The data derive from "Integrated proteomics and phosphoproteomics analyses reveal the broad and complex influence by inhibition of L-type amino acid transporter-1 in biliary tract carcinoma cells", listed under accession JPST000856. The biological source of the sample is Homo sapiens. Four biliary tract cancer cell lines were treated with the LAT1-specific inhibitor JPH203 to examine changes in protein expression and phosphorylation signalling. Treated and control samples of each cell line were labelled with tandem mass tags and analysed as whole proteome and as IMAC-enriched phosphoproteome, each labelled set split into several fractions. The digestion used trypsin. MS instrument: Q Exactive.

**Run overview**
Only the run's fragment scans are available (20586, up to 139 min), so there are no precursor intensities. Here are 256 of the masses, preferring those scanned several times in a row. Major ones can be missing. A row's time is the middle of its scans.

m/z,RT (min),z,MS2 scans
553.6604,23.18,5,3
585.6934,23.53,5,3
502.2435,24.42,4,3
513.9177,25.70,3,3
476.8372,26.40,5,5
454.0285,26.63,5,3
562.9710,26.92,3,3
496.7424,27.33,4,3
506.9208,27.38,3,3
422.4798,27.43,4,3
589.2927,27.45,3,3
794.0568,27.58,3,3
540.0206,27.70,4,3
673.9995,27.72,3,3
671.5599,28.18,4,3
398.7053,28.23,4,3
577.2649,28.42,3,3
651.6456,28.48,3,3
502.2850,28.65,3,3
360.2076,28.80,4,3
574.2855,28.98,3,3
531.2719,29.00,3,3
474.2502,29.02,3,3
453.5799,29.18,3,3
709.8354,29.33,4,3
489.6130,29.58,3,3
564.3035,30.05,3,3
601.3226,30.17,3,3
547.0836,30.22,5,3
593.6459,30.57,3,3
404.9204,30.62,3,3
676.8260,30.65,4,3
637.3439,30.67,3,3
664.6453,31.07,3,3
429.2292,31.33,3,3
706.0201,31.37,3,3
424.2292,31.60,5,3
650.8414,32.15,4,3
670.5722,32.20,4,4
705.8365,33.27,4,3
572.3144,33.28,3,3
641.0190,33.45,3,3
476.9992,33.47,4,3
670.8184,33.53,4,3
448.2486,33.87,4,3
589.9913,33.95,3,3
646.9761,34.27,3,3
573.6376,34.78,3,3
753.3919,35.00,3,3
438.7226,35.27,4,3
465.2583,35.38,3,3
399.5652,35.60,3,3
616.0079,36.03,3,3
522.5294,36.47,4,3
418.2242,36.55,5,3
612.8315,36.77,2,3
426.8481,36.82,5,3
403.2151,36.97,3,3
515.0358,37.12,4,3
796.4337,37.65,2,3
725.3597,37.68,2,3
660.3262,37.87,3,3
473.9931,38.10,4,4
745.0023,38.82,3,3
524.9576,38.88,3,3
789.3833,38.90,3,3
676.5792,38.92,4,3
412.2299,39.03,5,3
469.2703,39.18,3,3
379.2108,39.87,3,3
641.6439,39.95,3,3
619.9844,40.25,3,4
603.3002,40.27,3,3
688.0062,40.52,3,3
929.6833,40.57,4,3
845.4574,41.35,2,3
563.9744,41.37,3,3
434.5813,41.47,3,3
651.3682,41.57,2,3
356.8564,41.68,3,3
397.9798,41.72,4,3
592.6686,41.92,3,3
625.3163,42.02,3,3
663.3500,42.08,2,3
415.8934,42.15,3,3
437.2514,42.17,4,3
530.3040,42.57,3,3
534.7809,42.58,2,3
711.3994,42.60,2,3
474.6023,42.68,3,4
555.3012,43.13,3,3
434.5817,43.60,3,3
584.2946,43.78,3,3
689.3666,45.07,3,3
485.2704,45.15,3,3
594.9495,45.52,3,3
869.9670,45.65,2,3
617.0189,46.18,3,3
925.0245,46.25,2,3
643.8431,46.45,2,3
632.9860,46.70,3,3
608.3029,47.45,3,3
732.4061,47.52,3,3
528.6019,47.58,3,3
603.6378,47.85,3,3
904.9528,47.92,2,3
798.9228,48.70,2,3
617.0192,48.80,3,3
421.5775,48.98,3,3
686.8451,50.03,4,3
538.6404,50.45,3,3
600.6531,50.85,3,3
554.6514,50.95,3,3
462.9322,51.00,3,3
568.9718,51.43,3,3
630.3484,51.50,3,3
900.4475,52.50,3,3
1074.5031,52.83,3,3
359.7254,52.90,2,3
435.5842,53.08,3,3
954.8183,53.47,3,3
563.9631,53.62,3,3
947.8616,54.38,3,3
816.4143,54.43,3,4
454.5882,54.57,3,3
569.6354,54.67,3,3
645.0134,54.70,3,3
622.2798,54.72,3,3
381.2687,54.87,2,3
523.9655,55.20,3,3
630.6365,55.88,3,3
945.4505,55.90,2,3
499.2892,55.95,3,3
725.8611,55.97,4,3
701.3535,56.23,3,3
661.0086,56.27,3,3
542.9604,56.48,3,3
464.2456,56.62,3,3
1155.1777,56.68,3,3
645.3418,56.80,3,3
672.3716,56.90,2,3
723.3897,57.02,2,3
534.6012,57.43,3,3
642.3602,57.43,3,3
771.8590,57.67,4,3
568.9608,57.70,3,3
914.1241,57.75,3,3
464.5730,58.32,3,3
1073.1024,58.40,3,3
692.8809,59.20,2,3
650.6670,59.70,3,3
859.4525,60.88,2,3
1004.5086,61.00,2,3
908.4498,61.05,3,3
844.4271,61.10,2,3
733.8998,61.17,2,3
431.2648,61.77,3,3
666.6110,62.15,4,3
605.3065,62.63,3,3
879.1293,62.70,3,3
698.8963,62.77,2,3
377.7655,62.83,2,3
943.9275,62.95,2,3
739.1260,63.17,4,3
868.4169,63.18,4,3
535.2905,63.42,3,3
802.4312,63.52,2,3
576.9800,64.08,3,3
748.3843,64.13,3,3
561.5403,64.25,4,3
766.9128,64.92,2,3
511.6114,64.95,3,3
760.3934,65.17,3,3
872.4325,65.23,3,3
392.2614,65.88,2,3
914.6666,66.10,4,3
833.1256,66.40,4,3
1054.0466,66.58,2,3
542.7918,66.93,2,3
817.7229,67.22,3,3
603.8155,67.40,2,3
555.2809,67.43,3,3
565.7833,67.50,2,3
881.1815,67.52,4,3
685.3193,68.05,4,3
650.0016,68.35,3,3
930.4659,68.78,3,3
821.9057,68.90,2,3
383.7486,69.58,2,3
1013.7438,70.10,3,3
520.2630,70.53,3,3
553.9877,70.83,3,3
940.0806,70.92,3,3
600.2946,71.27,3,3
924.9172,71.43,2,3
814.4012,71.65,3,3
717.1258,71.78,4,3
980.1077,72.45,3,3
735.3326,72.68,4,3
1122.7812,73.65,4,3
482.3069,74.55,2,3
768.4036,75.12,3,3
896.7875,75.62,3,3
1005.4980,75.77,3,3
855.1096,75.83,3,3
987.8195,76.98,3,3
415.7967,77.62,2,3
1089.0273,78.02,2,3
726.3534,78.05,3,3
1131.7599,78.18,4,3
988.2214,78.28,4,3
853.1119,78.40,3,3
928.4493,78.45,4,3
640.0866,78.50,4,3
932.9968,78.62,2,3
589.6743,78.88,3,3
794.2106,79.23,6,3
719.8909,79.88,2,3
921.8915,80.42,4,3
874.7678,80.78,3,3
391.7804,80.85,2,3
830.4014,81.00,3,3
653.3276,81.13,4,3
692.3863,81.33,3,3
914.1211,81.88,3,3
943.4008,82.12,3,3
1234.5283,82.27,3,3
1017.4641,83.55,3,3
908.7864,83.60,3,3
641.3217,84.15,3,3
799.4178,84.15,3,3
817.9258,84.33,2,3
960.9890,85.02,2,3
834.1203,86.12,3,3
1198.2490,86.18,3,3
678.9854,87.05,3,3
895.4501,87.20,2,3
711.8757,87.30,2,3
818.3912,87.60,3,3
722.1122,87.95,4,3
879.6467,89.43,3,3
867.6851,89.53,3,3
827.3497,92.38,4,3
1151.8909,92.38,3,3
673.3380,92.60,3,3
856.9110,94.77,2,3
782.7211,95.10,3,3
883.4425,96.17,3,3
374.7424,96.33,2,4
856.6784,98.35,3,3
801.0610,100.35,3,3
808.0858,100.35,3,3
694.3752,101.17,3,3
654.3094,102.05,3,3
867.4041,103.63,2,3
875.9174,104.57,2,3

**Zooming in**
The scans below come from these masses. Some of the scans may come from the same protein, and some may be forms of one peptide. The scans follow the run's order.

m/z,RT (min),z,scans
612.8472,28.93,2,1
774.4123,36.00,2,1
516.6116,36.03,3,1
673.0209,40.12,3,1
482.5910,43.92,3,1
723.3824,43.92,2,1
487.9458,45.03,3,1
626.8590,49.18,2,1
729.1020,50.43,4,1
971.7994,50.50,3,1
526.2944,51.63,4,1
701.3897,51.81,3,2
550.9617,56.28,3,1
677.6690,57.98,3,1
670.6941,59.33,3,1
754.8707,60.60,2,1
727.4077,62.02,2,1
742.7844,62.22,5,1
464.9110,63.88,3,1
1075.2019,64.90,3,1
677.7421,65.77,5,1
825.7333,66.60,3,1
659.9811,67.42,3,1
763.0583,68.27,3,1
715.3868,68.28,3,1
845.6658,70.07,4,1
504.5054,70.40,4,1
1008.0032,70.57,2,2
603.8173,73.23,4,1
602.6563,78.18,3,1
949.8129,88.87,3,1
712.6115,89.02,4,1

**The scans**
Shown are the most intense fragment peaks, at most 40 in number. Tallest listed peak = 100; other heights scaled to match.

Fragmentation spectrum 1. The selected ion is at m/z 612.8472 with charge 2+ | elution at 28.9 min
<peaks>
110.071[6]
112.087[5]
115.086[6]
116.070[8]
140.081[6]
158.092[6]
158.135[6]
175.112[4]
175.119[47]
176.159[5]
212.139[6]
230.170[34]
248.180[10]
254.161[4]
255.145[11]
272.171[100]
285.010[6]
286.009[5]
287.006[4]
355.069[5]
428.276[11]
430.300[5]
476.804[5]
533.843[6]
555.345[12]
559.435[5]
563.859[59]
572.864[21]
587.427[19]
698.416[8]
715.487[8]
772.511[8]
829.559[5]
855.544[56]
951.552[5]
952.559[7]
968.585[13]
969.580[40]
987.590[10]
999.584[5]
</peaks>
Peak annotations: 112.087 -> immonium R-NH3, 158.092 -> y1-NH3, 175.119 -> y1, 230.170 -> cleaved tag, 254.161 -> y2-H2O, 255.145 -> y2-NH3, 272.171 -> y2, 428.276 -> b5-H3PO4 2+, 476.804 -> b6-H3PO4 2+, 559.435 -> a1, 563.859 -> precursor-H3PO4 2+, 587.427 -> b1, 715.487 -> b3, 772.511 -> b4, 855.544 -> b5-H3PO4
Peptide matches:
1. [TMT6plex]-K[TMT6plex]AGGT[Phospho]PR (99%)

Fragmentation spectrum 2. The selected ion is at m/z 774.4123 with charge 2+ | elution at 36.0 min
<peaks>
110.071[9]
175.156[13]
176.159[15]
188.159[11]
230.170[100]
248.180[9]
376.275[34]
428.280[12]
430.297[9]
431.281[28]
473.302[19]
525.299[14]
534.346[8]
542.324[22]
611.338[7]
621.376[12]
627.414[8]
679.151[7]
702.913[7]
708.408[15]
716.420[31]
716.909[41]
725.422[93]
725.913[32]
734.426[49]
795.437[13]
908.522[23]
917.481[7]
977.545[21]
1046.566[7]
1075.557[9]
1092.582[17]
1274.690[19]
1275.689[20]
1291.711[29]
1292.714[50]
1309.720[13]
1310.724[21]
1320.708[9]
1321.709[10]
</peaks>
Peak annotations: 230.170 -> cleaved tag, 376.275 -> y1, 473.302 -> b2, 534.346 -> y3, 542.324 -> b3-H3PO4, 621.376 -> y4, 708.408 -> y5, 725.422 -> precursor-H3PO4 2+, 795.437 -> y6, 908.522 -> y7, 977.545 -> y8-H3PO4
Peptide matches:
1. [TMT6plex]-SRS[Phospho]LSSSGTK[TMT6plex] (95%)

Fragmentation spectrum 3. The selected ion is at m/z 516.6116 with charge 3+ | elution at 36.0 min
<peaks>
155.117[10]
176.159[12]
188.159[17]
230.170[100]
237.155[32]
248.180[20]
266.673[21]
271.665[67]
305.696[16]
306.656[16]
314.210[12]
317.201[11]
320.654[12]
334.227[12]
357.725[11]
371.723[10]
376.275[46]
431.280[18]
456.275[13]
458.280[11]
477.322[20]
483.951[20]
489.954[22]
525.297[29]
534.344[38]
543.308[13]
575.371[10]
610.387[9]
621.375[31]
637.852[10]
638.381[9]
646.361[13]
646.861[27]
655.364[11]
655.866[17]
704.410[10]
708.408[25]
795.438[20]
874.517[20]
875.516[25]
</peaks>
The same neutral mass as scan 2, at another charge and at about the same time. The peaks in common include that scan's y1, y3, y4, y5 and y6.
Peak annotations: 230.170 -> cleaved tag, 237.155 -> b2 2+, 271.665 -> b3-H3PO4 2+, 317.201 -> b1, 320.654 -> b3 2+, 371.723 -> b5-H3PO4 2+, 376.275 -> y1, 456.275 -> b2-NH3, 477.322 -> y2, 483.951 -> precursor-H3PO4 3+, 534.344 -> y3, 621.375 -> y4, 708.408 -> y5, 795.438 -> y6
Peptide matches:
1. [TMT6plex]-SRS[Phospho]LSSSGTK[TMT6plex] (99%)

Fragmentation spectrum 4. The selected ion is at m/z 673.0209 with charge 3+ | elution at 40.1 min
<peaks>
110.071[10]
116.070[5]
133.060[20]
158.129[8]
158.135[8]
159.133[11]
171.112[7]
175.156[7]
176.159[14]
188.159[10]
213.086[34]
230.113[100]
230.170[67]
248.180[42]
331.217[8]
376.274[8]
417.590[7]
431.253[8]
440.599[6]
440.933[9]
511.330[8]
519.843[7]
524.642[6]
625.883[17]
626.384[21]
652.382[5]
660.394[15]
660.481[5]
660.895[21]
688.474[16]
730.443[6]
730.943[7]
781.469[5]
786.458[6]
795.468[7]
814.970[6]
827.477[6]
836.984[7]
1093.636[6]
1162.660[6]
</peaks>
Peak annotations: 133.060 -> y1, 213.086 -> y2-NH3, 230.113 -> y2, 230.170 -> cleaved tag, 331.217 -> b1, 511.330 -> b5-NH3 2+, 519.843 -> b5 2+, 625.883 -> b7 2+, 626.384 -> b7 2+ isotope, 660.394 -> b8-H3PO4 2+, 660.481 -> a2, 660.895 -> b8-H3PO4 2+ isotope, 688.474 -> b2
Peptide matches:
1. [TMT6plex]-TK[TMT6plex]PPRPDS[Phospho]PATTPN (95%)

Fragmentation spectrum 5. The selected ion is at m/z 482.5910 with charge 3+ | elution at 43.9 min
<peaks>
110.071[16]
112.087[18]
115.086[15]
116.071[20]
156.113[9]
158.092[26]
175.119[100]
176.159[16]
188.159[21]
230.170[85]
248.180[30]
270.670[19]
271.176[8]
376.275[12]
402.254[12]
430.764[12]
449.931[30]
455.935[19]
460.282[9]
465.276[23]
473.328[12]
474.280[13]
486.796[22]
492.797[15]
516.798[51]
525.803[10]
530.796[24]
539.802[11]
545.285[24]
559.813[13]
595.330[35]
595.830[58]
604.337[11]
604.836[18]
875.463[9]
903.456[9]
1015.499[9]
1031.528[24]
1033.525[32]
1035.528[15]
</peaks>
Peak annotations: 112.087 -> immonium R-NH3, 158.092 -> y1-NH3, 175.119 -> y1, 230.170 -> cleaved tag, 271.176 -> y2-NH3, 402.254 -> b3 2+, 430.764 -> b4 2+, 449.931 -> precursor-H3PO4 3+, 465.276 -> b5-H3PO4 2+, 530.796 -> b6-H3PO4 2+, 545.285 -> y5-H3PO4
Peptide matches:
1. [TMT6plex]-SK[TMT6plex]EGS[Phospho]MLR (99%)

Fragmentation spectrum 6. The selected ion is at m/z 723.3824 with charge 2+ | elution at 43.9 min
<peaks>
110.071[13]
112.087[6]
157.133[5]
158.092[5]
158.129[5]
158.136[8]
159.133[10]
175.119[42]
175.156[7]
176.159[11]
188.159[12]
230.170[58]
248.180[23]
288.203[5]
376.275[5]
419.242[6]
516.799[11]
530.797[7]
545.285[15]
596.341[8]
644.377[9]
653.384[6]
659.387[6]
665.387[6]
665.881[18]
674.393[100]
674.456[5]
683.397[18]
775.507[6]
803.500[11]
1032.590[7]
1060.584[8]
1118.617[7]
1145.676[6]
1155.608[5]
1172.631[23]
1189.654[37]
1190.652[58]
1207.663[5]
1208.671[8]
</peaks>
Peak annotations: 112.087 -> immonium R-NH3, 158.092 -> y1-NH3, 175.119 -> y1, 230.170 -> cleaved tag, 288.203 -> y2, 419.242 -> y3, 530.797 -> b6-H3PO4 2+, 545.285 -> y5-H3PO4, 674.393 -> precursor-H3PO4 2+, 674.456 -> b2, 775.507 -> a3, 803.500 -> b3, 1060.584 -> b6-H3PO4
Peptide matches:
1. [TMT6plex]-SK[TMT6plex]EGS[Phospho]MLR (99%)

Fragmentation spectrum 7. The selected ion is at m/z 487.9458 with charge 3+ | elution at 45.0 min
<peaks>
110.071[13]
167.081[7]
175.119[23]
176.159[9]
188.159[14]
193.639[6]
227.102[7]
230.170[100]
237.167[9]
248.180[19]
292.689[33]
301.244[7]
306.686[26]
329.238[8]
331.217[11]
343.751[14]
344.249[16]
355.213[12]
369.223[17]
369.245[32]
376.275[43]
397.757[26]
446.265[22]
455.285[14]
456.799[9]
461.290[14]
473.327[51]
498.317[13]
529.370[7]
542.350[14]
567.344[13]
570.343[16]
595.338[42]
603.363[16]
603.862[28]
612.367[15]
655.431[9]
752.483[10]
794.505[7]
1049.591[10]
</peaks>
Peak annotations: 193.639 -> b1 2+, 230.170 -> cleaved tag, 237.167 -> y2 2+, 306.686 -> b3 2+, 355.213 -> b4 2+, 376.275 -> y1, 446.265 -> b6-H3PO4 2+, 455.285 -> precursor-H3PO4 3+, 473.327 -> y2, 542.350 -> y3-H3PO4, 595.338 -> b3-NH3, 612.367 -> b3, 655.431 -> y4-H3PO4, 752.483 -> y5-H3PO4
Peptide matches:
1. [TMT6plex]-RPEPLS[Phospho]PK[TMT6plex] (99%)

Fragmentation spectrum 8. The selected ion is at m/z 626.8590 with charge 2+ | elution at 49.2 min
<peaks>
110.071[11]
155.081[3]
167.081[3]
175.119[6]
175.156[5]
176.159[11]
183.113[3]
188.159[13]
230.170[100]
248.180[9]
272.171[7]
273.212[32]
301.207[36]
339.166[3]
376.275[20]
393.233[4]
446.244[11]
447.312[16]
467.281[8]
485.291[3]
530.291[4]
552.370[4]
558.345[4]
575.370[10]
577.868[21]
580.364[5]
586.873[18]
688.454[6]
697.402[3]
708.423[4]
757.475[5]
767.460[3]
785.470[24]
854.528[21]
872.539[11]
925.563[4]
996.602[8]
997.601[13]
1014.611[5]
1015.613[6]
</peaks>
Peak annotations: 230.170 -> cleaved tag, 273.212 -> a1, 301.207 -> b1, 376.275 -> y1, 447.312 -> y2, 467.281 -> b3-H3PO4, 558.345 -> y3-NH3, 575.370 -> y3, 577.868 -> precursor-H3PO4 2+, 580.364 -> b4-H3PO4, 688.454 -> y4, 708.423 -> b5-H3PO4, 757.475 -> y5-H3PO4, 854.528 -> y6-H3PO4
Peptide matches:
1. [TMT6plex]-APS[Phospho]IQAK[TMT6plex] (50%)
2. [TMT6plex]-APS[Phospho]LQAK[TMT6plex] (50%)

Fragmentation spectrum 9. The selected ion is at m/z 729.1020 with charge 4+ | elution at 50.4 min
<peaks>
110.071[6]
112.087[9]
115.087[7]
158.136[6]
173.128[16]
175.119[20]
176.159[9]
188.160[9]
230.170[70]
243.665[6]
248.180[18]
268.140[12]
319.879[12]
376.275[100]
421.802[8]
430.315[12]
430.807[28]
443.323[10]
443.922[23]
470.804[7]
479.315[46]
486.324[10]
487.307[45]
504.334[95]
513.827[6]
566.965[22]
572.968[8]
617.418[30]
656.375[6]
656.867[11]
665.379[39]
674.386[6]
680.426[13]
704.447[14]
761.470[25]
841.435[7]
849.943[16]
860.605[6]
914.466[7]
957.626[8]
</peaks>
Peak annotations: 112.087 -> immonium R-NH3, 230.170 -> cleaved tag, 319.879 -> b4 3+, 376.275 -> y1, 421.802 -> b3 2+, 470.804 -> b4-NH3 2+, 479.315 -> b4 2+, 486.324 -> y2-H2O, 487.307 -> y2-NH3, 504.334 -> y2, 513.827 -> b5-H3PO4 2+, 617.418 -> y3, 665.379 -> b8-H3PO4 2+, 704.447 -> y4, 761.470 -> y5, 957.626 -> b4
Peptide matches:
1. [TMT6plex]-VRK[TMT6plex]N[Deamidated]S[Phospho]STDQGS[Phospho]DEEGSLQK[TMT6plex] (90%)

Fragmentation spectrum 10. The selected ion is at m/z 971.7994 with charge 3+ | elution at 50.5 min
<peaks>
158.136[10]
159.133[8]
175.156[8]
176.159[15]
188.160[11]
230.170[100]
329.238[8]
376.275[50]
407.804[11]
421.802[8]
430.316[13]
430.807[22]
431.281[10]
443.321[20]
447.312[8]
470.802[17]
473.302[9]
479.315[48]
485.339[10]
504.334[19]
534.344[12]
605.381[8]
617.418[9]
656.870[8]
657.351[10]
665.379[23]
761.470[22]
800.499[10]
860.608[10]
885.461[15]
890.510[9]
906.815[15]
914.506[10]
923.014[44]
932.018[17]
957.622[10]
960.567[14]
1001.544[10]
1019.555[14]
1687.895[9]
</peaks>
The same neutral mass as scan 9, in a different charge state and at about the same time. Recurring here: that scan's b3 2+, b4, b4 2+, y1, y2, y3 and y5.
Peak annotations: 230.170 -> cleaved tag, 329.238 -> b1, 376.275 -> y1, 421.802 -> b3 2+, 470.802 -> b4-NH3 2+, 479.315 -> b4 2+, 485.339 -> b2, 504.334 -> y2, 617.418 -> y3, 665.379 -> b8-H3PO4 2+, 761.470 -> y5, 890.510 -> y6, 957.622 -> b4, 1001.544 -> y7-H2O, 1019.555 -> y7
Peptide matches:
1. [TMT6plex]-VRK[TMT6plex]N[Deamidated]S[Phospho]STDQGS[Phospho]DEEGSLQK[TMT6plex] (90%)

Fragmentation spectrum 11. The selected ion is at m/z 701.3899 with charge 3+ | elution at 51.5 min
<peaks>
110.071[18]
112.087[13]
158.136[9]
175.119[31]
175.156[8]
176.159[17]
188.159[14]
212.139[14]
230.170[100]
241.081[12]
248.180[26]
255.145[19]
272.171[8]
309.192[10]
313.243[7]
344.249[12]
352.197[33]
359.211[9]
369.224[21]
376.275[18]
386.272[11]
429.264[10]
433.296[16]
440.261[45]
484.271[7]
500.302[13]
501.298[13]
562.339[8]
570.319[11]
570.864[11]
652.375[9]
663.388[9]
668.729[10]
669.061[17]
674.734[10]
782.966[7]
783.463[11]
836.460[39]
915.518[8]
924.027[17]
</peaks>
Peak annotations: 112.087 -> immonium R-NH3, 175.119 -> y1, 230.170 -> cleaved tag, 255.145 -> y2-NH3, 272.171 -> y2, 352.197 -> y3-NH3, 369.224 -> y3, 386.272 -> b1, 440.261 -> y4, 484.271 -> b2-NH3, 501.298 -> b2, 570.319 -> b3-H3PO4, 668.729 -> precursor-H3PO4 3+, 669.061 -> precursor-H3PO4 3+ isotope, 782.966 -> b10-H3PO4 2+, 783.463 -> b10-H3PO4 2+ isotope, 836.460 -> y8
Peptide matches:
1. [TMT6plex]-RDS[Phospho]LQK[TMT6plex]PGLEAPPR (99%)

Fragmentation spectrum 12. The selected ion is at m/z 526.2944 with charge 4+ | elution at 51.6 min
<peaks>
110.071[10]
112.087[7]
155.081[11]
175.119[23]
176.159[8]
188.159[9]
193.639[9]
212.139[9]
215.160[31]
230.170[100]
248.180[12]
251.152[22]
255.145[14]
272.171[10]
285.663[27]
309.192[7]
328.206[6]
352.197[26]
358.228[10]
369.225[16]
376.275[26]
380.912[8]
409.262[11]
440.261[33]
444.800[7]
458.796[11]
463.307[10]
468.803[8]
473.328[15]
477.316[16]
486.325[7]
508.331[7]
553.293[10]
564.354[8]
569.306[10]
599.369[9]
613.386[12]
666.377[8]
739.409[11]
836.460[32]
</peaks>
Same neutral mass as scan 11, in a different charge state and at about the same time. Recurring here: that scan's y1, y2, y3, y4 and y8.
Peak annotations: 112.087 -> immonium R-NH3, 175.119 -> y1, 193.639 -> b1 2+, 230.170 -> cleaved tag, 251.152 -> b2 2+, 255.145 -> y2-NH3, 272.171 -> y2, 285.663 -> b3-H3PO4 2+, 352.197 -> y3-NH3, 369.225 -> y3, 440.261 -> y4, 569.306 -> y5, 739.409 -> y7, 836.460 -> y8
Peptide matches:
1. [TMT6plex]-RDS[Phospho]LQK[TMT6plex]PGLEAPPR (99%)

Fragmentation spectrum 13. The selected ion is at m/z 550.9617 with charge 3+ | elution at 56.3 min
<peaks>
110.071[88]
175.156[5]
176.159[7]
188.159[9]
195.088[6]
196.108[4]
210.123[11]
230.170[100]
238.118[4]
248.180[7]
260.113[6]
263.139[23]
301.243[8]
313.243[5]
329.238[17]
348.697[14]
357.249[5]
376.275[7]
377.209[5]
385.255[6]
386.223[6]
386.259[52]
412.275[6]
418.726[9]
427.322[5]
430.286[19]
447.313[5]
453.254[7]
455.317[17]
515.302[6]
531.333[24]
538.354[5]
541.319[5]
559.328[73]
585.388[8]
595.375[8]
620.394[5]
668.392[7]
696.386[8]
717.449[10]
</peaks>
Peak annotations: 110.071 -> immonium H, 195.088 -> int HG, 230.170 -> cleaved tag, 263.139 -> y2, 301.243 -> a1, 329.238 -> b1, 348.697 -> b4 2+, 377.209 -> b5 2+, 412.275 -> b2-H2O, 418.726 -> b6-H3PO4 2+, 427.322 -> int PK[TMT6plex]-CO, 430.286 -> b2, 455.317 -> int PK[TMT6plex], 531.333 -> a3, 541.319 -> b3-H2O, 559.328 -> b3, 620.394 -> y3, 668.392 -> a4, 696.386 -> b4, 717.449 -> y4
Peptide matches:
1. [TMT6plex]-VTEHGT[Phospho]PK[TMT6plex]PF (99%)

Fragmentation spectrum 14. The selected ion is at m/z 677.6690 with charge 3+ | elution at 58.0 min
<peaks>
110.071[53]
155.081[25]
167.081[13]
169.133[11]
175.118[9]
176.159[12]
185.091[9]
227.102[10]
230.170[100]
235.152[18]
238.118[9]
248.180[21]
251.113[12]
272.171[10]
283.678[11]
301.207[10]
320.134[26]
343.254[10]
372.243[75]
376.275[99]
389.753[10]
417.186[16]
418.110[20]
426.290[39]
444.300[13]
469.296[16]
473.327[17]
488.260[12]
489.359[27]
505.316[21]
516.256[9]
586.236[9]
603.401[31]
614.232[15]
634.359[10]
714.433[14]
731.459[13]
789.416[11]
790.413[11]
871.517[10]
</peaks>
Peak annotations: 110.071 -> immonium H, 230.170 -> cleaved tag, 251.113 -> b2, 320.134 -> b3-H3PO4, 376.275 -> y1, 417.186 -> b4-H3PO4, 418.110 -> b3, 489.359 -> y2, 516.256 -> b5-H3PO4, 586.236 -> a5, 603.401 -> y3, 614.232 -> b5, 714.433 -> y4-NH3, 731.459 -> y4, 871.517 -> y6-CH4SO
Peptide matches:
1. [Acetyl]-AHS[Phospho]PVQSGLPGM[Oxidation]QNLK[TMT6plex] (98%)

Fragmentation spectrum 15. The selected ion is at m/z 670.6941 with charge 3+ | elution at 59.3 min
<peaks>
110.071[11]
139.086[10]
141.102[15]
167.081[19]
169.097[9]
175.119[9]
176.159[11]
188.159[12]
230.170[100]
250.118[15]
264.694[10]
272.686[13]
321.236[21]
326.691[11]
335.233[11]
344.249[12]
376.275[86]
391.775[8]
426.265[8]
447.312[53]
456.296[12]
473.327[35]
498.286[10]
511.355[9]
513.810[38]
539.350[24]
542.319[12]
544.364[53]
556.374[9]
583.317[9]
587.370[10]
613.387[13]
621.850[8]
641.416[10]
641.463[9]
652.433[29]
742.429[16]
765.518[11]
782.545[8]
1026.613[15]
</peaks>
Peak annotations: 141.102 -> int PA-CO, 169.097 -> int PA, 230.170 -> cleaved tag, 272.686 -> y3 2+, 335.233 -> b4 2+, 376.275 -> y1, 391.775 -> b5 2+, 426.265 -> b2-NH3, 447.312 -> y2, 456.296 -> b6 2+, 513.810 -> b7 2+, 539.350 -> b3-NH3, 542.319 -> b8 2+, 544.364 -> y3, 556.374 -> b3, 613.387 -> y4-H3PO4, 652.433 -> b4-NH3, 742.429 -> y5-H3PO4, 765.518 -> b5-NH3, 782.545 -> b5, 1026.613 -> b7
Peptide matches:
1. [TMT6plex]-RGILLEDGSES[Phospho]PAK[TMT6plex] (95%)

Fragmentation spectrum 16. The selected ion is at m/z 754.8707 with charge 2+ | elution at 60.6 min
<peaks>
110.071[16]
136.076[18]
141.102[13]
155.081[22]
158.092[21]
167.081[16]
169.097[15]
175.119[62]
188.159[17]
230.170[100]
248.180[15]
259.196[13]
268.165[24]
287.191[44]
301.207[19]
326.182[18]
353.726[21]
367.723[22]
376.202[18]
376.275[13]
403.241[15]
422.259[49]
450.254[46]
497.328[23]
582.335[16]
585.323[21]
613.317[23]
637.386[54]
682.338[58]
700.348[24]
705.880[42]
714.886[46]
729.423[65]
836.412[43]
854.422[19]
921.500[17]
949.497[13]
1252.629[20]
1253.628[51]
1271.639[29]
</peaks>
Peak annotations: 136.076 -> immonium Y, 155.081 -> int PG, 158.092 -> y1-NH3, 175.119 -> y1, 230.170 -> cleaved tag, 259.196 -> a1, 268.165 -> int PGI, 287.191 -> b1, 422.259 -> a2, 450.254 -> b2, 585.323 -> a3, 613.317 -> b3, 682.338 -> b4-H3PO4, 705.880 -> precursor-H3PO4 2+, 729.423 -> y7, 836.412 -> b6-H3PO4, 949.497 -> b7-H3PO4
Peptide matches:
1. [TMT6plex]-GYYS[Phospho]PGIVSTR (99%)

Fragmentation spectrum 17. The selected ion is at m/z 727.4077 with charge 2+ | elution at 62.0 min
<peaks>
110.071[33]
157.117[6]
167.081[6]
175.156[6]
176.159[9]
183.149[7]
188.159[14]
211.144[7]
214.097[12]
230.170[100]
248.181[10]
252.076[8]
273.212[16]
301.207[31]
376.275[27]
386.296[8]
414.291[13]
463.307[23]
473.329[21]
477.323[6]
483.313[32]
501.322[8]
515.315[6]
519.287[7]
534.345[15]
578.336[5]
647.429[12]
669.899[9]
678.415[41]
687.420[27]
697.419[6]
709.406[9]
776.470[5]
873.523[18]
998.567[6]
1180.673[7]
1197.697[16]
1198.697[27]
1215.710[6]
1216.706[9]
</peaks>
Peak annotations: 230.170 -> cleaved tag, 273.212 -> a1, 301.207 -> b1, 376.275 -> y1, 386.296 -> a2, 414.291 -> b2, 477.323 -> y2, 483.313 -> b3-H3PO4, 534.345 -> y3, 647.429 -> y4, 678.415 -> precursor-H3PO4 2+, 709.406 -> b5-H3PO4, 776.470 -> y5, 873.523 -> y6
Peptide matches:
1. [TMT6plex]-ALS[Phospho]PELGTK[TMT6plex] (99%)

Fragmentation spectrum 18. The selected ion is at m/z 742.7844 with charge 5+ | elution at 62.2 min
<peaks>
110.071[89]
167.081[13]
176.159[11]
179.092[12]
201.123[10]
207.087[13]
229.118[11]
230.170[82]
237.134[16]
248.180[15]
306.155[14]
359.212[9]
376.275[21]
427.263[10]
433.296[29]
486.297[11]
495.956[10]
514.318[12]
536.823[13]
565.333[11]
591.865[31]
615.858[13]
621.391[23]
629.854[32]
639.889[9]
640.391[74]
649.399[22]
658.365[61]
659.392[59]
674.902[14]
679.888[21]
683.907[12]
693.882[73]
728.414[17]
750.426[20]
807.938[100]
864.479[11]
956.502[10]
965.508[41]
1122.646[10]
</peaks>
Peak annotations: 110.071 -> immonium H, 201.123 -> int LS, 229.118 -> int LD, 230.170 -> cleaved tag, 237.134 -> int VH, 359.212 -> b1, 376.275 -> y1, 427.263 -> b4-NH3 2+, 433.296 -> y2, 486.297 -> b5 2+, 536.823 -> b6 2+, 565.333 -> b7 2+, 591.865 -> y7-H3PO4 2+, 629.854 -> b8 2+, 640.391 -> y8-H3PO4 2+, 658.365 -> b9 2+, 659.392 -> y4, 693.882 -> b10 2+, 728.414 -> y5-H3PO4, 750.426 -> b11 2+, 807.938 -> b12 2+, 864.479 -> b13 2+, 956.502 -> b15-H2O 2+, 965.508 -> b15 2+
Peptide matches:
1. [TMT6plex]-EK[TMT6plex]GPTTGEGALDLSDVHS[Phospho]PPK[TMT6plex]S[Phospho]PEGK[TMT6plex] (60%)
2. [TMT6plex]-EK[TMT6plex]GPTTGEGALDLS[Phospho]DVHSPPK[TMT6plex]S[Phospho]PEGK[TMT6plex] (35%)

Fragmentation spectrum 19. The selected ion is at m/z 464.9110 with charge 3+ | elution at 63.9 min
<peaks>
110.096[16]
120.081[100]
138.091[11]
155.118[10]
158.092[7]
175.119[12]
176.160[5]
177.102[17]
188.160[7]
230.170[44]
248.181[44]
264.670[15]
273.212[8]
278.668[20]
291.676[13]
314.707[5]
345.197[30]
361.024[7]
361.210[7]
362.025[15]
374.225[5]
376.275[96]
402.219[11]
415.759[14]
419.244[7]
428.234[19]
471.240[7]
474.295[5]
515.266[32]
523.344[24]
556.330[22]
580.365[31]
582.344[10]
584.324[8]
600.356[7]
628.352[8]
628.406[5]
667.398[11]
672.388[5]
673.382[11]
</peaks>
Peak annotations: 120.081 -> immonium F, 230.170 -> cleaved tag, 345.197 -> b1, 376.275 -> y1, 428.234 -> b2-H3PO4, 515.266 -> b3-H3PO4, 523.344 -> y2, 580.365 -> y3, 628.352 -> b4-H3PO4, 667.398 -> y4
Peptide matches:
1. [TMT6plex]-DT[Phospho]SLSGFK[TMT6plex] (75%)
2. [TMT6plex]-DTS[Phospho]LSGFK[TMT6plex] (20%)

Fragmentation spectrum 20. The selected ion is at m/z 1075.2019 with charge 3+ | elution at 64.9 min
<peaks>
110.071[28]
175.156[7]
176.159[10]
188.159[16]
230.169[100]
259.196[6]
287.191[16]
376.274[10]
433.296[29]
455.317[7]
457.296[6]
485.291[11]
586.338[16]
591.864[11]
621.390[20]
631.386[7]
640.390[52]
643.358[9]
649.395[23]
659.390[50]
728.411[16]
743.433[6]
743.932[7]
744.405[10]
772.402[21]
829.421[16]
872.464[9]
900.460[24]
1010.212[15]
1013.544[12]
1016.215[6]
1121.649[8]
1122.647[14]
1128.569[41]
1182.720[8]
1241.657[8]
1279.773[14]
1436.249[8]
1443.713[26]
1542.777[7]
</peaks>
Peak annotations: 110.071 -> immonium H, 230.169 -> cleaved tag, 259.196 -> a1, 287.191 -> b1, 376.274 -> y1, 433.296 -> y2, 455.317 -> int PK[TMT6plex], 457.296 -> a3, 485.291 -> b3, 586.338 -> b4, 591.864 -> y7-H3PO4 2+, 640.390 -> y8-H3PO4 2+, 643.358 -> b5, 659.390 -> y4, 728.411 -> y5-H3PO4, 744.405 -> a6, 772.402 -> b6, 829.421 -> b7, 872.464 -> a8, 900.460 -> b8, 1013.544 -> b9, 1128.569 -> b10, 1182.720 -> y7-H3PO4, 1241.657 -> b11, 1279.773 -> y8-H3PO4, 1443.713 -> b13, 1542.777 -> b14
Peptide matches:
1. [TMT6plex]-GPTTGEGALDLSDVHS[Phospho]PPK[TMT6plex]S[Phospho]PEGK[TMT6plex] (99%)

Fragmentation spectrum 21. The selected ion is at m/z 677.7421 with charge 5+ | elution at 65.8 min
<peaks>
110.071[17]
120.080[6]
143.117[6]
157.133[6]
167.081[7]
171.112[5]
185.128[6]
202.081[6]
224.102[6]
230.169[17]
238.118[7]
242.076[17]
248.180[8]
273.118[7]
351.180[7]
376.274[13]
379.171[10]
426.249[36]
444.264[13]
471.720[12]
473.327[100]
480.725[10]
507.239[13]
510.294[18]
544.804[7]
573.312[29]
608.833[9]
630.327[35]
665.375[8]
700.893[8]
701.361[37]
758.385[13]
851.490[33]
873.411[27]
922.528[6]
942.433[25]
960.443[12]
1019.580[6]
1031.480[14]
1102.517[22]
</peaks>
Peak annotations: 110.071 -> immonium H, 143.117 -> int AV-CO, 157.133 -> int LA-CO, 171.112 -> int AV, 185.128 -> int LA, 202.081 -> int SGG, 230.169 -> cleaved tag, 273.118 -> int ASGG, 376.274 -> y1, 379.171 -> int PSGH, 426.249 -> y6 2+, 444.264 -> b2, 473.327 -> y2, 510.294 -> y8 2+, 544.804 -> y9-H3PO4 2+, 608.833 -> y11-H3PO4 2+, 630.327 -> b4, 665.375 -> y12-H3PO4 2+, 700.893 -> y13-H3PO4 2+, 701.361 -> b5, 758.385 -> b6, 851.490 -> y6, 873.411 -> b7, 922.528 -> y7, 942.433 -> b8-H2O, 960.443 -> b8, 1019.580 -> y8, 1031.480 -> b9, 1102.517 -> b10
Peptide matches:
1. [TMT6plex]-VDEGAGDSAAVASGGAQTLALAGS[Phospho]PAPSGHPK[TMT6plex] (99%)

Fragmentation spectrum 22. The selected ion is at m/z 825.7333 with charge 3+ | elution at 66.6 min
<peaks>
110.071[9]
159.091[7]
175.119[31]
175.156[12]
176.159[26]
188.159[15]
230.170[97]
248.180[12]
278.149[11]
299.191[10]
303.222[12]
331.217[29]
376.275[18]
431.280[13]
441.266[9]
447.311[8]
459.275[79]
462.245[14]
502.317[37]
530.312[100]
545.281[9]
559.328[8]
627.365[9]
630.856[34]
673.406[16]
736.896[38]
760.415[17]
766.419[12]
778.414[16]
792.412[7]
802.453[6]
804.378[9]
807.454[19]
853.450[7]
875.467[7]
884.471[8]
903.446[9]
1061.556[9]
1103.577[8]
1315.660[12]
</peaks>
Peak annotations: 159.091 -> immonium W, 175.119 -> y1, 230.170 -> cleaved tag, 303.222 -> a1, 331.217 -> b1, 431.280 -> a2, 441.266 -> b2-H2O, 459.275 -> b2, 462.245 -> y3, 502.317 -> a3, 530.312 -> b3, 545.281 -> y4-H3PO4, 627.365 -> b4, 630.856 -> y8-H3PO4 2+, 736.896 -> y10-H3PO4 2+, 778.414 -> b10-H2O 2+, 804.378 -> y6-H3PO4, 807.454 -> b6-H3PO4, 903.446 -> y7-H3PO4
Peptide matches:
1. [TMT6plex]-TQAPPT[Phospho]PDK[TMT6plex]VQMT[Phospho]WTR (95%)

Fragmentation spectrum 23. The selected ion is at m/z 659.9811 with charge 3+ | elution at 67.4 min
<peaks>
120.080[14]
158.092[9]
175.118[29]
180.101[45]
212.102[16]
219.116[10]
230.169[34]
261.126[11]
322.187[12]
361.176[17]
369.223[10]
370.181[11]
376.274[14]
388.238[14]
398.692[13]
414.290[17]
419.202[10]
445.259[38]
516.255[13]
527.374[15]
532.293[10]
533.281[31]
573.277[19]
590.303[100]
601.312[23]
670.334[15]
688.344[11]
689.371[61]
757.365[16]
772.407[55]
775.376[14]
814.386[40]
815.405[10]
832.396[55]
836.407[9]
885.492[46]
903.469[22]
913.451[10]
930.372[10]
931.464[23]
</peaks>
Peak annotations: 120.080 -> immonium F, 158.092 -> y1-NH3, 175.118 -> y1, 212.102 -> int PN, 230.169 -> cleaved tag, 261.126 -> int LM[Oxidation], 322.187 -> y2, 388.238 -> b2, 419.202 -> y3-NH3, 445.259 -> b3, 516.255 -> y4-NH3, 532.293 -> b4, 533.281 -> y4, 573.277 -> y5-NH3, 590.303 -> y5, 601.312 -> b5-H3PO4, 688.344 -> b6-H3PO4, 689.371 -> y6, 772.407 -> y7-CH4SO, 775.376 -> b7-H3PO4, 832.396 -> b8-H3PO4, 836.407 -> y7, 885.492 -> y8-CH4SO, 930.372 -> b8, 931.464 -> b9-H3PO4
Peptide matches:
1. [TMT6plex]-GTGSS[Phospho]SSGVLM[Oxidation]VGPNFR (45%)
2. [TMT6plex]-GTGSSS[Phospho]SGVLM[Oxidation]VGPNFR (30%)
3. [TMT6plex]-GTGSSSS[Phospho]GVLM[Oxidation]VGPNFR (15%)

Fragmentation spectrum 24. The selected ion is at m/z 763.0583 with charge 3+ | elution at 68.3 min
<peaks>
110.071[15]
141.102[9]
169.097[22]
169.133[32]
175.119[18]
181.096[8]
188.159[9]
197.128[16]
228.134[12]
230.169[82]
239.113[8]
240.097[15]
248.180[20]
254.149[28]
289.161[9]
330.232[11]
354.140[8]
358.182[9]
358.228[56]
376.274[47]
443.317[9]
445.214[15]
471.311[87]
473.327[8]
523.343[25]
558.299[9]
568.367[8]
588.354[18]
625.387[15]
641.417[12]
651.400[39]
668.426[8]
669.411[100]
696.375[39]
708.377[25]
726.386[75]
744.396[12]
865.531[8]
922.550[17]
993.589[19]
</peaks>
Peak annotations: 141.102 -> int PA-CO, 169.097 -> int PA, 169.133 -> int PV-CO, 175.119 -> y1, 197.128 -> int PV, 228.134 -> int VQ, 230.169 -> cleaved tag, 254.149 -> int PVG, 289.161 -> y2, 330.232 -> a1, 358.182 -> y3-H3PO4, 358.228 -> b1, 443.317 -> a2, 445.214 -> y4-H3PO4, 471.311 -> b2, 558.299 -> y5-H3PO4, 568.367 -> b3, 641.417 -> a4, 651.400 -> b4-H2O, 669.411 -> b4, 726.386 -> y7-H3PO4, 865.531 -> b6, 922.550 -> b7, 993.589 -> b8
Peptide matches:
1. [TMT6plex]-QLPTPVGAVQQDPALSS[Phospho]NR (90%)
2. [TMT6plex]-QLPTPVGAVQQDPALS[Phospho]SNR (10%)

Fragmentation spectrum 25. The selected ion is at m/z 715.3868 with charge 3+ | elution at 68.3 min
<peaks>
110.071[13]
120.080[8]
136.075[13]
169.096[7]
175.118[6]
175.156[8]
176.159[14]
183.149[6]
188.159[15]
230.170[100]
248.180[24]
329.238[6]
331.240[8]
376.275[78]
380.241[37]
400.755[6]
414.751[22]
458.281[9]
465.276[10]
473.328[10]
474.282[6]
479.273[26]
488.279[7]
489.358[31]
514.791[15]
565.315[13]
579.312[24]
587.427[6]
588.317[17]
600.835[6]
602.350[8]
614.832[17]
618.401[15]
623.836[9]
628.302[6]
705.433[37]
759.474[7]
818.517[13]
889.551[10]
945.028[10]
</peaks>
Peak annotations: 230.170 -> cleaved tag, 376.275 -> y1, 380.241 -> b3 2+, 400.755 -> y5-H2O 2+, 414.751 -> b4-H3PO4 2+, 479.273 -> b5-H3PO4 2+, 489.358 -> y2, 514.791 -> b6-H3PO4 2+, 579.312 -> b7-H3PO4 2+, 587.427 -> b1, 600.835 -> y9-H2O 2+, 614.832 -> b8-H3PO4 2+, 618.401 -> y3, 628.302 -> b7 2+, 705.433 -> y4, 759.474 -> b3, 818.517 -> y5, 889.551 -> y6
Peptide matches:
1. [TMT6plex]-K[TMT6plex]GDS[Phospho]EAEALSEIK[TMT6plex] (99%)

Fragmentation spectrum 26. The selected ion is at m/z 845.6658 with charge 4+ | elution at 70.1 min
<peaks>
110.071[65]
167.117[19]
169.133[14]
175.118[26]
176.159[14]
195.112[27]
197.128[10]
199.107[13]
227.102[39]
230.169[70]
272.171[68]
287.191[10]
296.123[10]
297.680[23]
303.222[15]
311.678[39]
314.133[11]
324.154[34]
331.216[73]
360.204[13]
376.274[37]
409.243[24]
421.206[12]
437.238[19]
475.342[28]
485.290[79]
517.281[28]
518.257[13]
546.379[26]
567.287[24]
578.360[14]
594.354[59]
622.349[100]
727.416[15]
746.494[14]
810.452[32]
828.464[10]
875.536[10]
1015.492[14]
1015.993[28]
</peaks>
Peak annotations: 110.071 -> immonium H, 167.117 -> int PP-CO, 175.118 -> y1, 195.112 -> int PP, 199.107 -> int PE-CO, 227.102 -> int PE, 230.169 -> cleaved tag, 272.171 -> y2, 296.123 -> int PSE-H2O, 303.222 -> a1, 311.678 -> b4 2+, 314.133 -> int PSE, 324.154 -> int PPE, 331.216 -> b1, 360.204 -> b5 2+, 421.206 -> int PPPE, 437.238 -> int PPEI, 485.290 -> b3, 518.257 -> int PPPPE, 567.287 -> y5-H3PO4, 594.354 -> a4, 622.349 -> b4, 1015.492 -> y16-H3PO4 2+, 1015.993 -> y16-H3PO4 2+ isotope
Peptide matches:
1. [TMT6plex]-TPGHPPPPEIPSELGAC[Carbamidomethyl]DFEK[TMT6plex]PES[Phospho]PR (90%)

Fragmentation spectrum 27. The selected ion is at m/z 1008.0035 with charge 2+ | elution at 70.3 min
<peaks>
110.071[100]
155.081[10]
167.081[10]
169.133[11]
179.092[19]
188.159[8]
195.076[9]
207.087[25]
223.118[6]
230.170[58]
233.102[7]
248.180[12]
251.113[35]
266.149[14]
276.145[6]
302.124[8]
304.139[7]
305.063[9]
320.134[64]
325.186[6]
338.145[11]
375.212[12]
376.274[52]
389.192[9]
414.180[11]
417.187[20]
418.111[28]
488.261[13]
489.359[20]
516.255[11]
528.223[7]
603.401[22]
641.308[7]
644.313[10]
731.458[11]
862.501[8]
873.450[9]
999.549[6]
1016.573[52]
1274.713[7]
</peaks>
Compared with scan 14, this peptide measures about 15.99 Da lighter. Recurring here: that scan's b2, b3, y1, y2, y3 and y4.
Peak annotations: 110.071 -> immonium H, 155.081 -> int PG, 223.118 -> a2, 230.170 -> cleaved tag, 233.102 -> b2-H2O, 251.113 -> b2, 305.063 -> int HS[Phospho], 320.134 -> b3-H3PO4, 325.186 -> int PVQ, 376.274 -> y1, 414.180 -> int PGMQ, 417.187 -> b4-H3PO4, 418.111 -> b3, 489.359 -> y2, 516.255 -> b5-H3PO4, 528.223 -> int PGMQN, 603.401 -> y3, 641.308 -> int PGMQNL, 644.313 -> b6-H3PO4, 731.458 -> y4, 862.501 -> y5, 999.549 -> y7-NH3, 1016.573 -> y7
Peptide matches:
1. [Acetyl]-AHS[Phospho]PVQSGLPGMQNLK[TMT6plex] (95%)

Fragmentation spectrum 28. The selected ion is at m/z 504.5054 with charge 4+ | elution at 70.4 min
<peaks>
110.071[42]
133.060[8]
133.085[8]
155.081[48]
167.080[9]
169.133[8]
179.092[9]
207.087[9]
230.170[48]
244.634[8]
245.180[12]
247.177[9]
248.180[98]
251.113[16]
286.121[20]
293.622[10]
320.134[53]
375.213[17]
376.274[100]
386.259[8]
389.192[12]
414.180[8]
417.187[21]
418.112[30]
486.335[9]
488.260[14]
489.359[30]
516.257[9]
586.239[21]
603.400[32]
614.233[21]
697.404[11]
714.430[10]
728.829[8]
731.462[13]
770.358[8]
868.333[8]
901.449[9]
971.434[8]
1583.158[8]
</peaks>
Same neutral mass as scan 27, at another charge and at about the same time. Shared peaks include scan 27's b2, b3, y1, y2, y3 and y4.
Peak annotations: 110.071 -> immonium H, 155.081 -> int PG, 230.170 -> cleaved tag, 245.180 -> y2 2+, 251.113 -> b2, 286.121 -> int PGM, 320.134 -> b3-H3PO4, 376.274 -> y1, 414.180 -> int PGMQ, 417.187 -> b4-H3PO4, 418.112 -> b3, 489.359 -> y2, 516.257 -> b5-H3PO4, 586.239 -> a5, 603.400 -> y3, 614.233 -> b5, 714.430 -> y4-NH3, 731.462 -> y4, 868.333 -> b8-H2O, 901.449 -> b9-H3PO4
Peptide matches:
1. [Acetyl]-AHS[Phospho]PVQSGLPGMQNLK[TMT6plex] (99%)

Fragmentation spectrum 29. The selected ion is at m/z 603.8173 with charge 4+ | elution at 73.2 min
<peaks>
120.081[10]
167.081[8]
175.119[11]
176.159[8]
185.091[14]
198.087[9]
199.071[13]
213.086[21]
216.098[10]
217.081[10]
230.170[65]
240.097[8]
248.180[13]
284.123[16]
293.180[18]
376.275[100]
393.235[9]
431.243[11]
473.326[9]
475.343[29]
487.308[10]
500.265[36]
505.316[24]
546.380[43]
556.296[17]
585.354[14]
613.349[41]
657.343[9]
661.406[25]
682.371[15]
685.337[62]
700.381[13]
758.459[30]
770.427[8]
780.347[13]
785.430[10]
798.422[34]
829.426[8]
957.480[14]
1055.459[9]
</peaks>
Peak annotations: 167.081 -> int SP-H2O, 185.091 -> int SP, 198.087 -> int NT-H2O, 199.071 -> int SE-H2O, 213.086 -> int PD, 216.098 -> int NT, 217.081 -> int SE, 230.170 -> cleaved tag, 284.123 -> int PDA, 376.275 -> y1, 431.243 -> b2, 475.343 -> y2, 500.265 -> b3-H3PO4, 546.380 -> y3, 613.349 -> b4-H3PO4, 661.406 -> y4, 700.381 -> b5-H3PO4, 758.459 -> y5, 780.347 -> b5-H2O, 829.426 -> b6-H3PO4, 957.480 -> b7-H3PO4, 1055.459 -> b7
Peptide matches:
1. [TMT6plex]-SNS[Phospho]LSEQLAINTSPDAVK[TMT6plex] (95%)

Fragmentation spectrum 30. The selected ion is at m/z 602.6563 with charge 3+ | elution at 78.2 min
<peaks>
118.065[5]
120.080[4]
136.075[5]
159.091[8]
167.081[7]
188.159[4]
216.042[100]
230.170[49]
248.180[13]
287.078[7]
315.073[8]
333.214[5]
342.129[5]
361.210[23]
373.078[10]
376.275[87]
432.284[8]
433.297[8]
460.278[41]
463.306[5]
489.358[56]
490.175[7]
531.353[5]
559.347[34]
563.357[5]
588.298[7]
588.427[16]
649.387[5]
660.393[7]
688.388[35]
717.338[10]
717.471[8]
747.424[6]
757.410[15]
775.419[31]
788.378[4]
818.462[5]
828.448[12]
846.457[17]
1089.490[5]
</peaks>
Peak annotations: 136.075 -> immonium Y, 216.042 -> immonium Y(ph), 230.170 -> cleaved tag, 287.078 -> int AY[Phospho]-CO, 315.073 -> int AY[Phospho], 333.214 -> a1, 361.210 -> b1, 373.078 -> int Y[Phospho]E, 376.275 -> y1, 432.284 -> a2, 460.278 -> b2, 489.358 -> y2, 531.353 -> a3, 559.347 -> b3, 588.427 -> y3, 660.393 -> a4, 688.388 -> b4, 717.471 -> y4, 747.424 -> a5, 757.410 -> b5-H2O, 775.419 -> b5, 818.462 -> a6, 828.448 -> b6-H2O, 846.457 -> b6, 1089.490 -> b7
Peptide matches:
1. [TMT6plex]-MVVESAY[Phospho]EVIK[TMT6plex] (99%)

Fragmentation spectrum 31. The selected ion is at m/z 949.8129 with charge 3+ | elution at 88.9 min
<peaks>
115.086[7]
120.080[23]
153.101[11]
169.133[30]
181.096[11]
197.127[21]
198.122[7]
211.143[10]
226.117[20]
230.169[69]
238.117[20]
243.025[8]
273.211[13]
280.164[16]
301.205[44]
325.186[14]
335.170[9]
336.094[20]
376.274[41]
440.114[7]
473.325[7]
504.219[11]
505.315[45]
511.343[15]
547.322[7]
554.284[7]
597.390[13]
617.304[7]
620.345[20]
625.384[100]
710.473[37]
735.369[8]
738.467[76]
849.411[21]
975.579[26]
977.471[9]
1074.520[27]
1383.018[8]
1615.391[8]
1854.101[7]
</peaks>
Peak annotations: 120.080 -> immonium F, 169.133 -> int PV-CO, 197.127 -> int PV, 198.122 -> int PQ-CO, 211.143 -> int PL, 226.117 -> int PQ, 230.169 -> cleaved tag, 273.211 -> a1, 301.205 -> b1, 325.186 -> int PLN, 336.094 -> int PGT[Phospho], 376.274 -> y1, 505.315 -> y2, 511.343 -> b3, 597.390 -> a4, 620.345 -> y3, 625.384 -> b4, 710.473 -> a5, 735.369 -> y4, 738.467 -> b5, 849.411 -> y5, 975.579 -> b8-H3PO4, 977.471 -> y6, 1074.520 -> y7
Peptide matches:
1. [TMT6plex]-APLNIPGT[Phospho]PVLEDFPQNDDEK[TMT6plex] (99%)

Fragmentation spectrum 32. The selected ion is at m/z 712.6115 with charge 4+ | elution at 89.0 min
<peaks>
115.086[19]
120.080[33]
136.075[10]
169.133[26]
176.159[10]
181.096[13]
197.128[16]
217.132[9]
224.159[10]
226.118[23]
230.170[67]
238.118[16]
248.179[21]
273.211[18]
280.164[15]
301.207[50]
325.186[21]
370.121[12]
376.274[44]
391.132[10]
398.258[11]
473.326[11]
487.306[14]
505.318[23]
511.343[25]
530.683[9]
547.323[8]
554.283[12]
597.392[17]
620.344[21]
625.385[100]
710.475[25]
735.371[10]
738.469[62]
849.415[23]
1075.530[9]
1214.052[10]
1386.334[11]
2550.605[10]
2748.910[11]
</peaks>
Same neutral mass as scan 31, at another charge and at about the same time. The peaks in common include that scan's b3, b4, b5, y1, y2, y3, y4 and y5.
Peak annotations: 120.080 -> immonium F, 169.133 -> int PV-CO, 197.128 -> int PV, 226.118 -> int PQ, 230.170 -> cleaved tag, 273.211 -> a1, 301.207 -> b1, 325.186 -> int PLN, 376.274 -> y1, 398.258 -> b2, 487.306 -> y2-H2O, 505.318 -> y2, 511.343 -> b3, 554.283 -> int PVLED, 597.392 -> a4, 620.344 -> y3, 625.385 -> b4, 710.475 -> a5, 735.371 -> y4, 738.469 -> b5, 849.415 -> y5
Peptide matches:
1. [TMT6plex]-APLNIPGT[Phospho]PVLEDFPQNDDEK[TMT6plex] (99%)

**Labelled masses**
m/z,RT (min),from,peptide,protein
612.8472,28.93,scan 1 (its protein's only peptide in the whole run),[TMT6plex]-K[TMT6plex]AGGT[Phospho]PR,H1-2 (rests on one peptide)
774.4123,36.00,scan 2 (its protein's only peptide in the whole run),[TMT6plex]-SRS[Phospho]LSSSGTK[TMT6plex],EIF2AK3 (rests on one peptide)
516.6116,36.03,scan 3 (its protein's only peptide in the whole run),[TMT6plex]-SRS[Phospho]LSSSGTK[TMT6plex],EIF2AK3 (rests on one peptide)
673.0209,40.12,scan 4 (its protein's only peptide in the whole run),[TMT6plex]-TK[TMT6plex]PPRPDS[Phospho]PATTPN,ELF1 (rests on one peptide)
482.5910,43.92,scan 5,[TMT6plex]-SK[TMT6plex]EGS[Phospho]MLR,GBF1
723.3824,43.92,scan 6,[TMT6plex]-SK[TMT6plex]EGS[Phospho]MLR,GBF1
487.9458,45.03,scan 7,[TMT6plex]-RPEPLS[Phospho]PK[TMT6plex],OGFR
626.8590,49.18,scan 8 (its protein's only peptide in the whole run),[TMT6plex]-APS[Phospho]IQAK[TMT6plex] (I or L uncertain),FAM219B (or a close relative) (rests on one peptide)
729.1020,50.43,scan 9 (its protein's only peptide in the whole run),[TMT6plex]-VRK[TMT6plex]N[Deamidated]S[Phospho]STDQGS[Phospho]DEEGSLQK[TMT6plex],GTF3C1 (rests on one peptide)
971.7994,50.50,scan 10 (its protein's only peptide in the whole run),[TMT6plex]-VRK[TMT6plex]N[Deamidated]S[Phospho]STDQGS[Phospho]DEEGSLQK[TMT6plex],GTF3C1 (rests on one peptide)
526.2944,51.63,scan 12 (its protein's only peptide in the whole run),[TMT6plex]-RDS[Phospho]LQK[TMT6plex]PGLEAPPR,LATS2 (rests on one peptide)
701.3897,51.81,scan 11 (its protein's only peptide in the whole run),[TMT6plex]-RDS[Phospho]LQK[TMT6plex]PGLEAPPR,LATS2 (rests on one peptide)
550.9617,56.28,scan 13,[TMT6plex]-VTEHGT[Phospho]PK[TMT6plex]PF,ARHGEF12
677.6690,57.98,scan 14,[Acetyl]-AHS[Phospho]PVQSGLPGM[Oxidation]QNLK[TMT6plex],STK24
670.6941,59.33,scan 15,[TMT6plex]-RGILLEDGSES[Phospho]PAK[TMT6plex],RBL2
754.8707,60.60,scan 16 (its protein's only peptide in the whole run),[TMT6plex]-GYYS[Phospho]PGIVSTR,GTF3C1 (rests on one peptide)
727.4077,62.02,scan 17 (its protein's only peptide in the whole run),[TMT6plex]-ALS[Phospho]PELGTK[TMT6plex],TGIF1 (rests on one peptide)
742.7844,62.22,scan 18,[TMT6plex]-EK[TMT6plex]GPTTGEGALDLSDVHS[Phospho]PPK[TMT6plex]S[Phospho]PEGK[TMT6plex] (site uncertain),CEP43
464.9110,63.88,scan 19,[TMT6plex]-DT[Phospho]SLSGFK[TMT6plex] (site uncertain),SLC12A7
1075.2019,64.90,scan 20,[TMT6plex]-GPTTGEGALDLSDVHS[Phospho]PPK[TMT6plex]S[Phospho]PEGK[TMT6plex],CEP43
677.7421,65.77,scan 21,[TMT6plex]-VDEGAGDSAAVASGGAQTLALAGS[Phospho]PAPSGHPK[TMT6plex],OGFR
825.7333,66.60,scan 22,[TMT6plex]-TQAPPT[Phospho]PDK[TMT6plex]VQMT[Phospho]WTR,SLC12A7
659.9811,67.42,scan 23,[TMT6plex]-GTGSS[Phospho]SSGVLM[Oxidation]VGPNFR (site uncertain),CSNK1G3
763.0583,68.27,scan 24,[TMT6plex]-QLPTPVGAVQQDPALSS[Phospho]NR (site uncertain),CSNK1G3
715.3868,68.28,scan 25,[TMT6plex]-K[TMT6plex]GDS[Phospho]EAEALSEIK[TMT6plex],FKBP15
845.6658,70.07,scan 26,[TMT6plex]-TPGHPPPPEIPSELGAC[Carbamidomethyl]DFEK[TMT6plex]PES[Phospho]PR,GBF1
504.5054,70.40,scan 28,[Acetyl]-AHS[Phospho]PVQSGLPGMQNLK[TMT6plex],STK24
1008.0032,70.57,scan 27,[Acetyl]-AHS[Phospho]PVQSGLPGMQNLK[TMT6plex],STK24
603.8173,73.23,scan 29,[TMT6plex]-SNS[Phospho]LSEQLAINTSPDAVK[TMT6plex],FKBP15
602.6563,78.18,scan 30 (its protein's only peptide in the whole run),[TMT6plex]-MVVESAY[Phospho]EVIK[TMT6plex],LDHB (rests on one peptide)
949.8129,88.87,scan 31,[TMT6plex]-APLNIPGT[Phospho]PVLEDFPQNDDEK[TMT6plex],NCAPH
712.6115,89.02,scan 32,[TMT6plex]-APLNIPGT[Phospho]PVLEDFPQNDDEK[TMT6plex],NCAPH

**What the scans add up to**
- Scans 5, 6 and 26: 2 peptides of Golgi-specific brefeldin A-resistance guanine nucleotide exchange factor 1 (GBF1, Q92538). These scans cover residues 1454-1461 and 1751-1776 of its 1860 residues.
- Scans 7 and 21: 2 peptides of Opioid growth factor receptor (OGFR, Q9NZT2). These scans cover residues 373-380 and 461-492 of its 677 residues.
- Scans 9, 10 and 16: 2 peptides of General transcription factor 3C polypeptide 1 (GTF3C1, Q12789). These scans cover residues 1058-1076 and 1650-1660 of its 2109 residues.
- Scans 18 and 20: 2 peptides of Centrosomal protein 43 (CEP43, O95684). These scans cover residues 139-164 of its 399 residues.
- Scans 19 and 22: 2 peptides of Solute carrier family 12 member 7 (SLC12A7, Q9Y666). These scans cover residues 968-983 and 995-1002 of its 1083 residues.
- Scans 23 and 24: 2 peptides of Casein kinase I isoform gamma-3 (CSNK1G3, Q9Y6M4). These scans cover residues 28-44 and 329-347 of its 447 residues.
- Scans 25 and 29: 2 peptides of FK506-binding protein 15 (FKBP15, Q5T1M5). These scans cover residues 344-361 and 1009-1021 of its 1219 residues.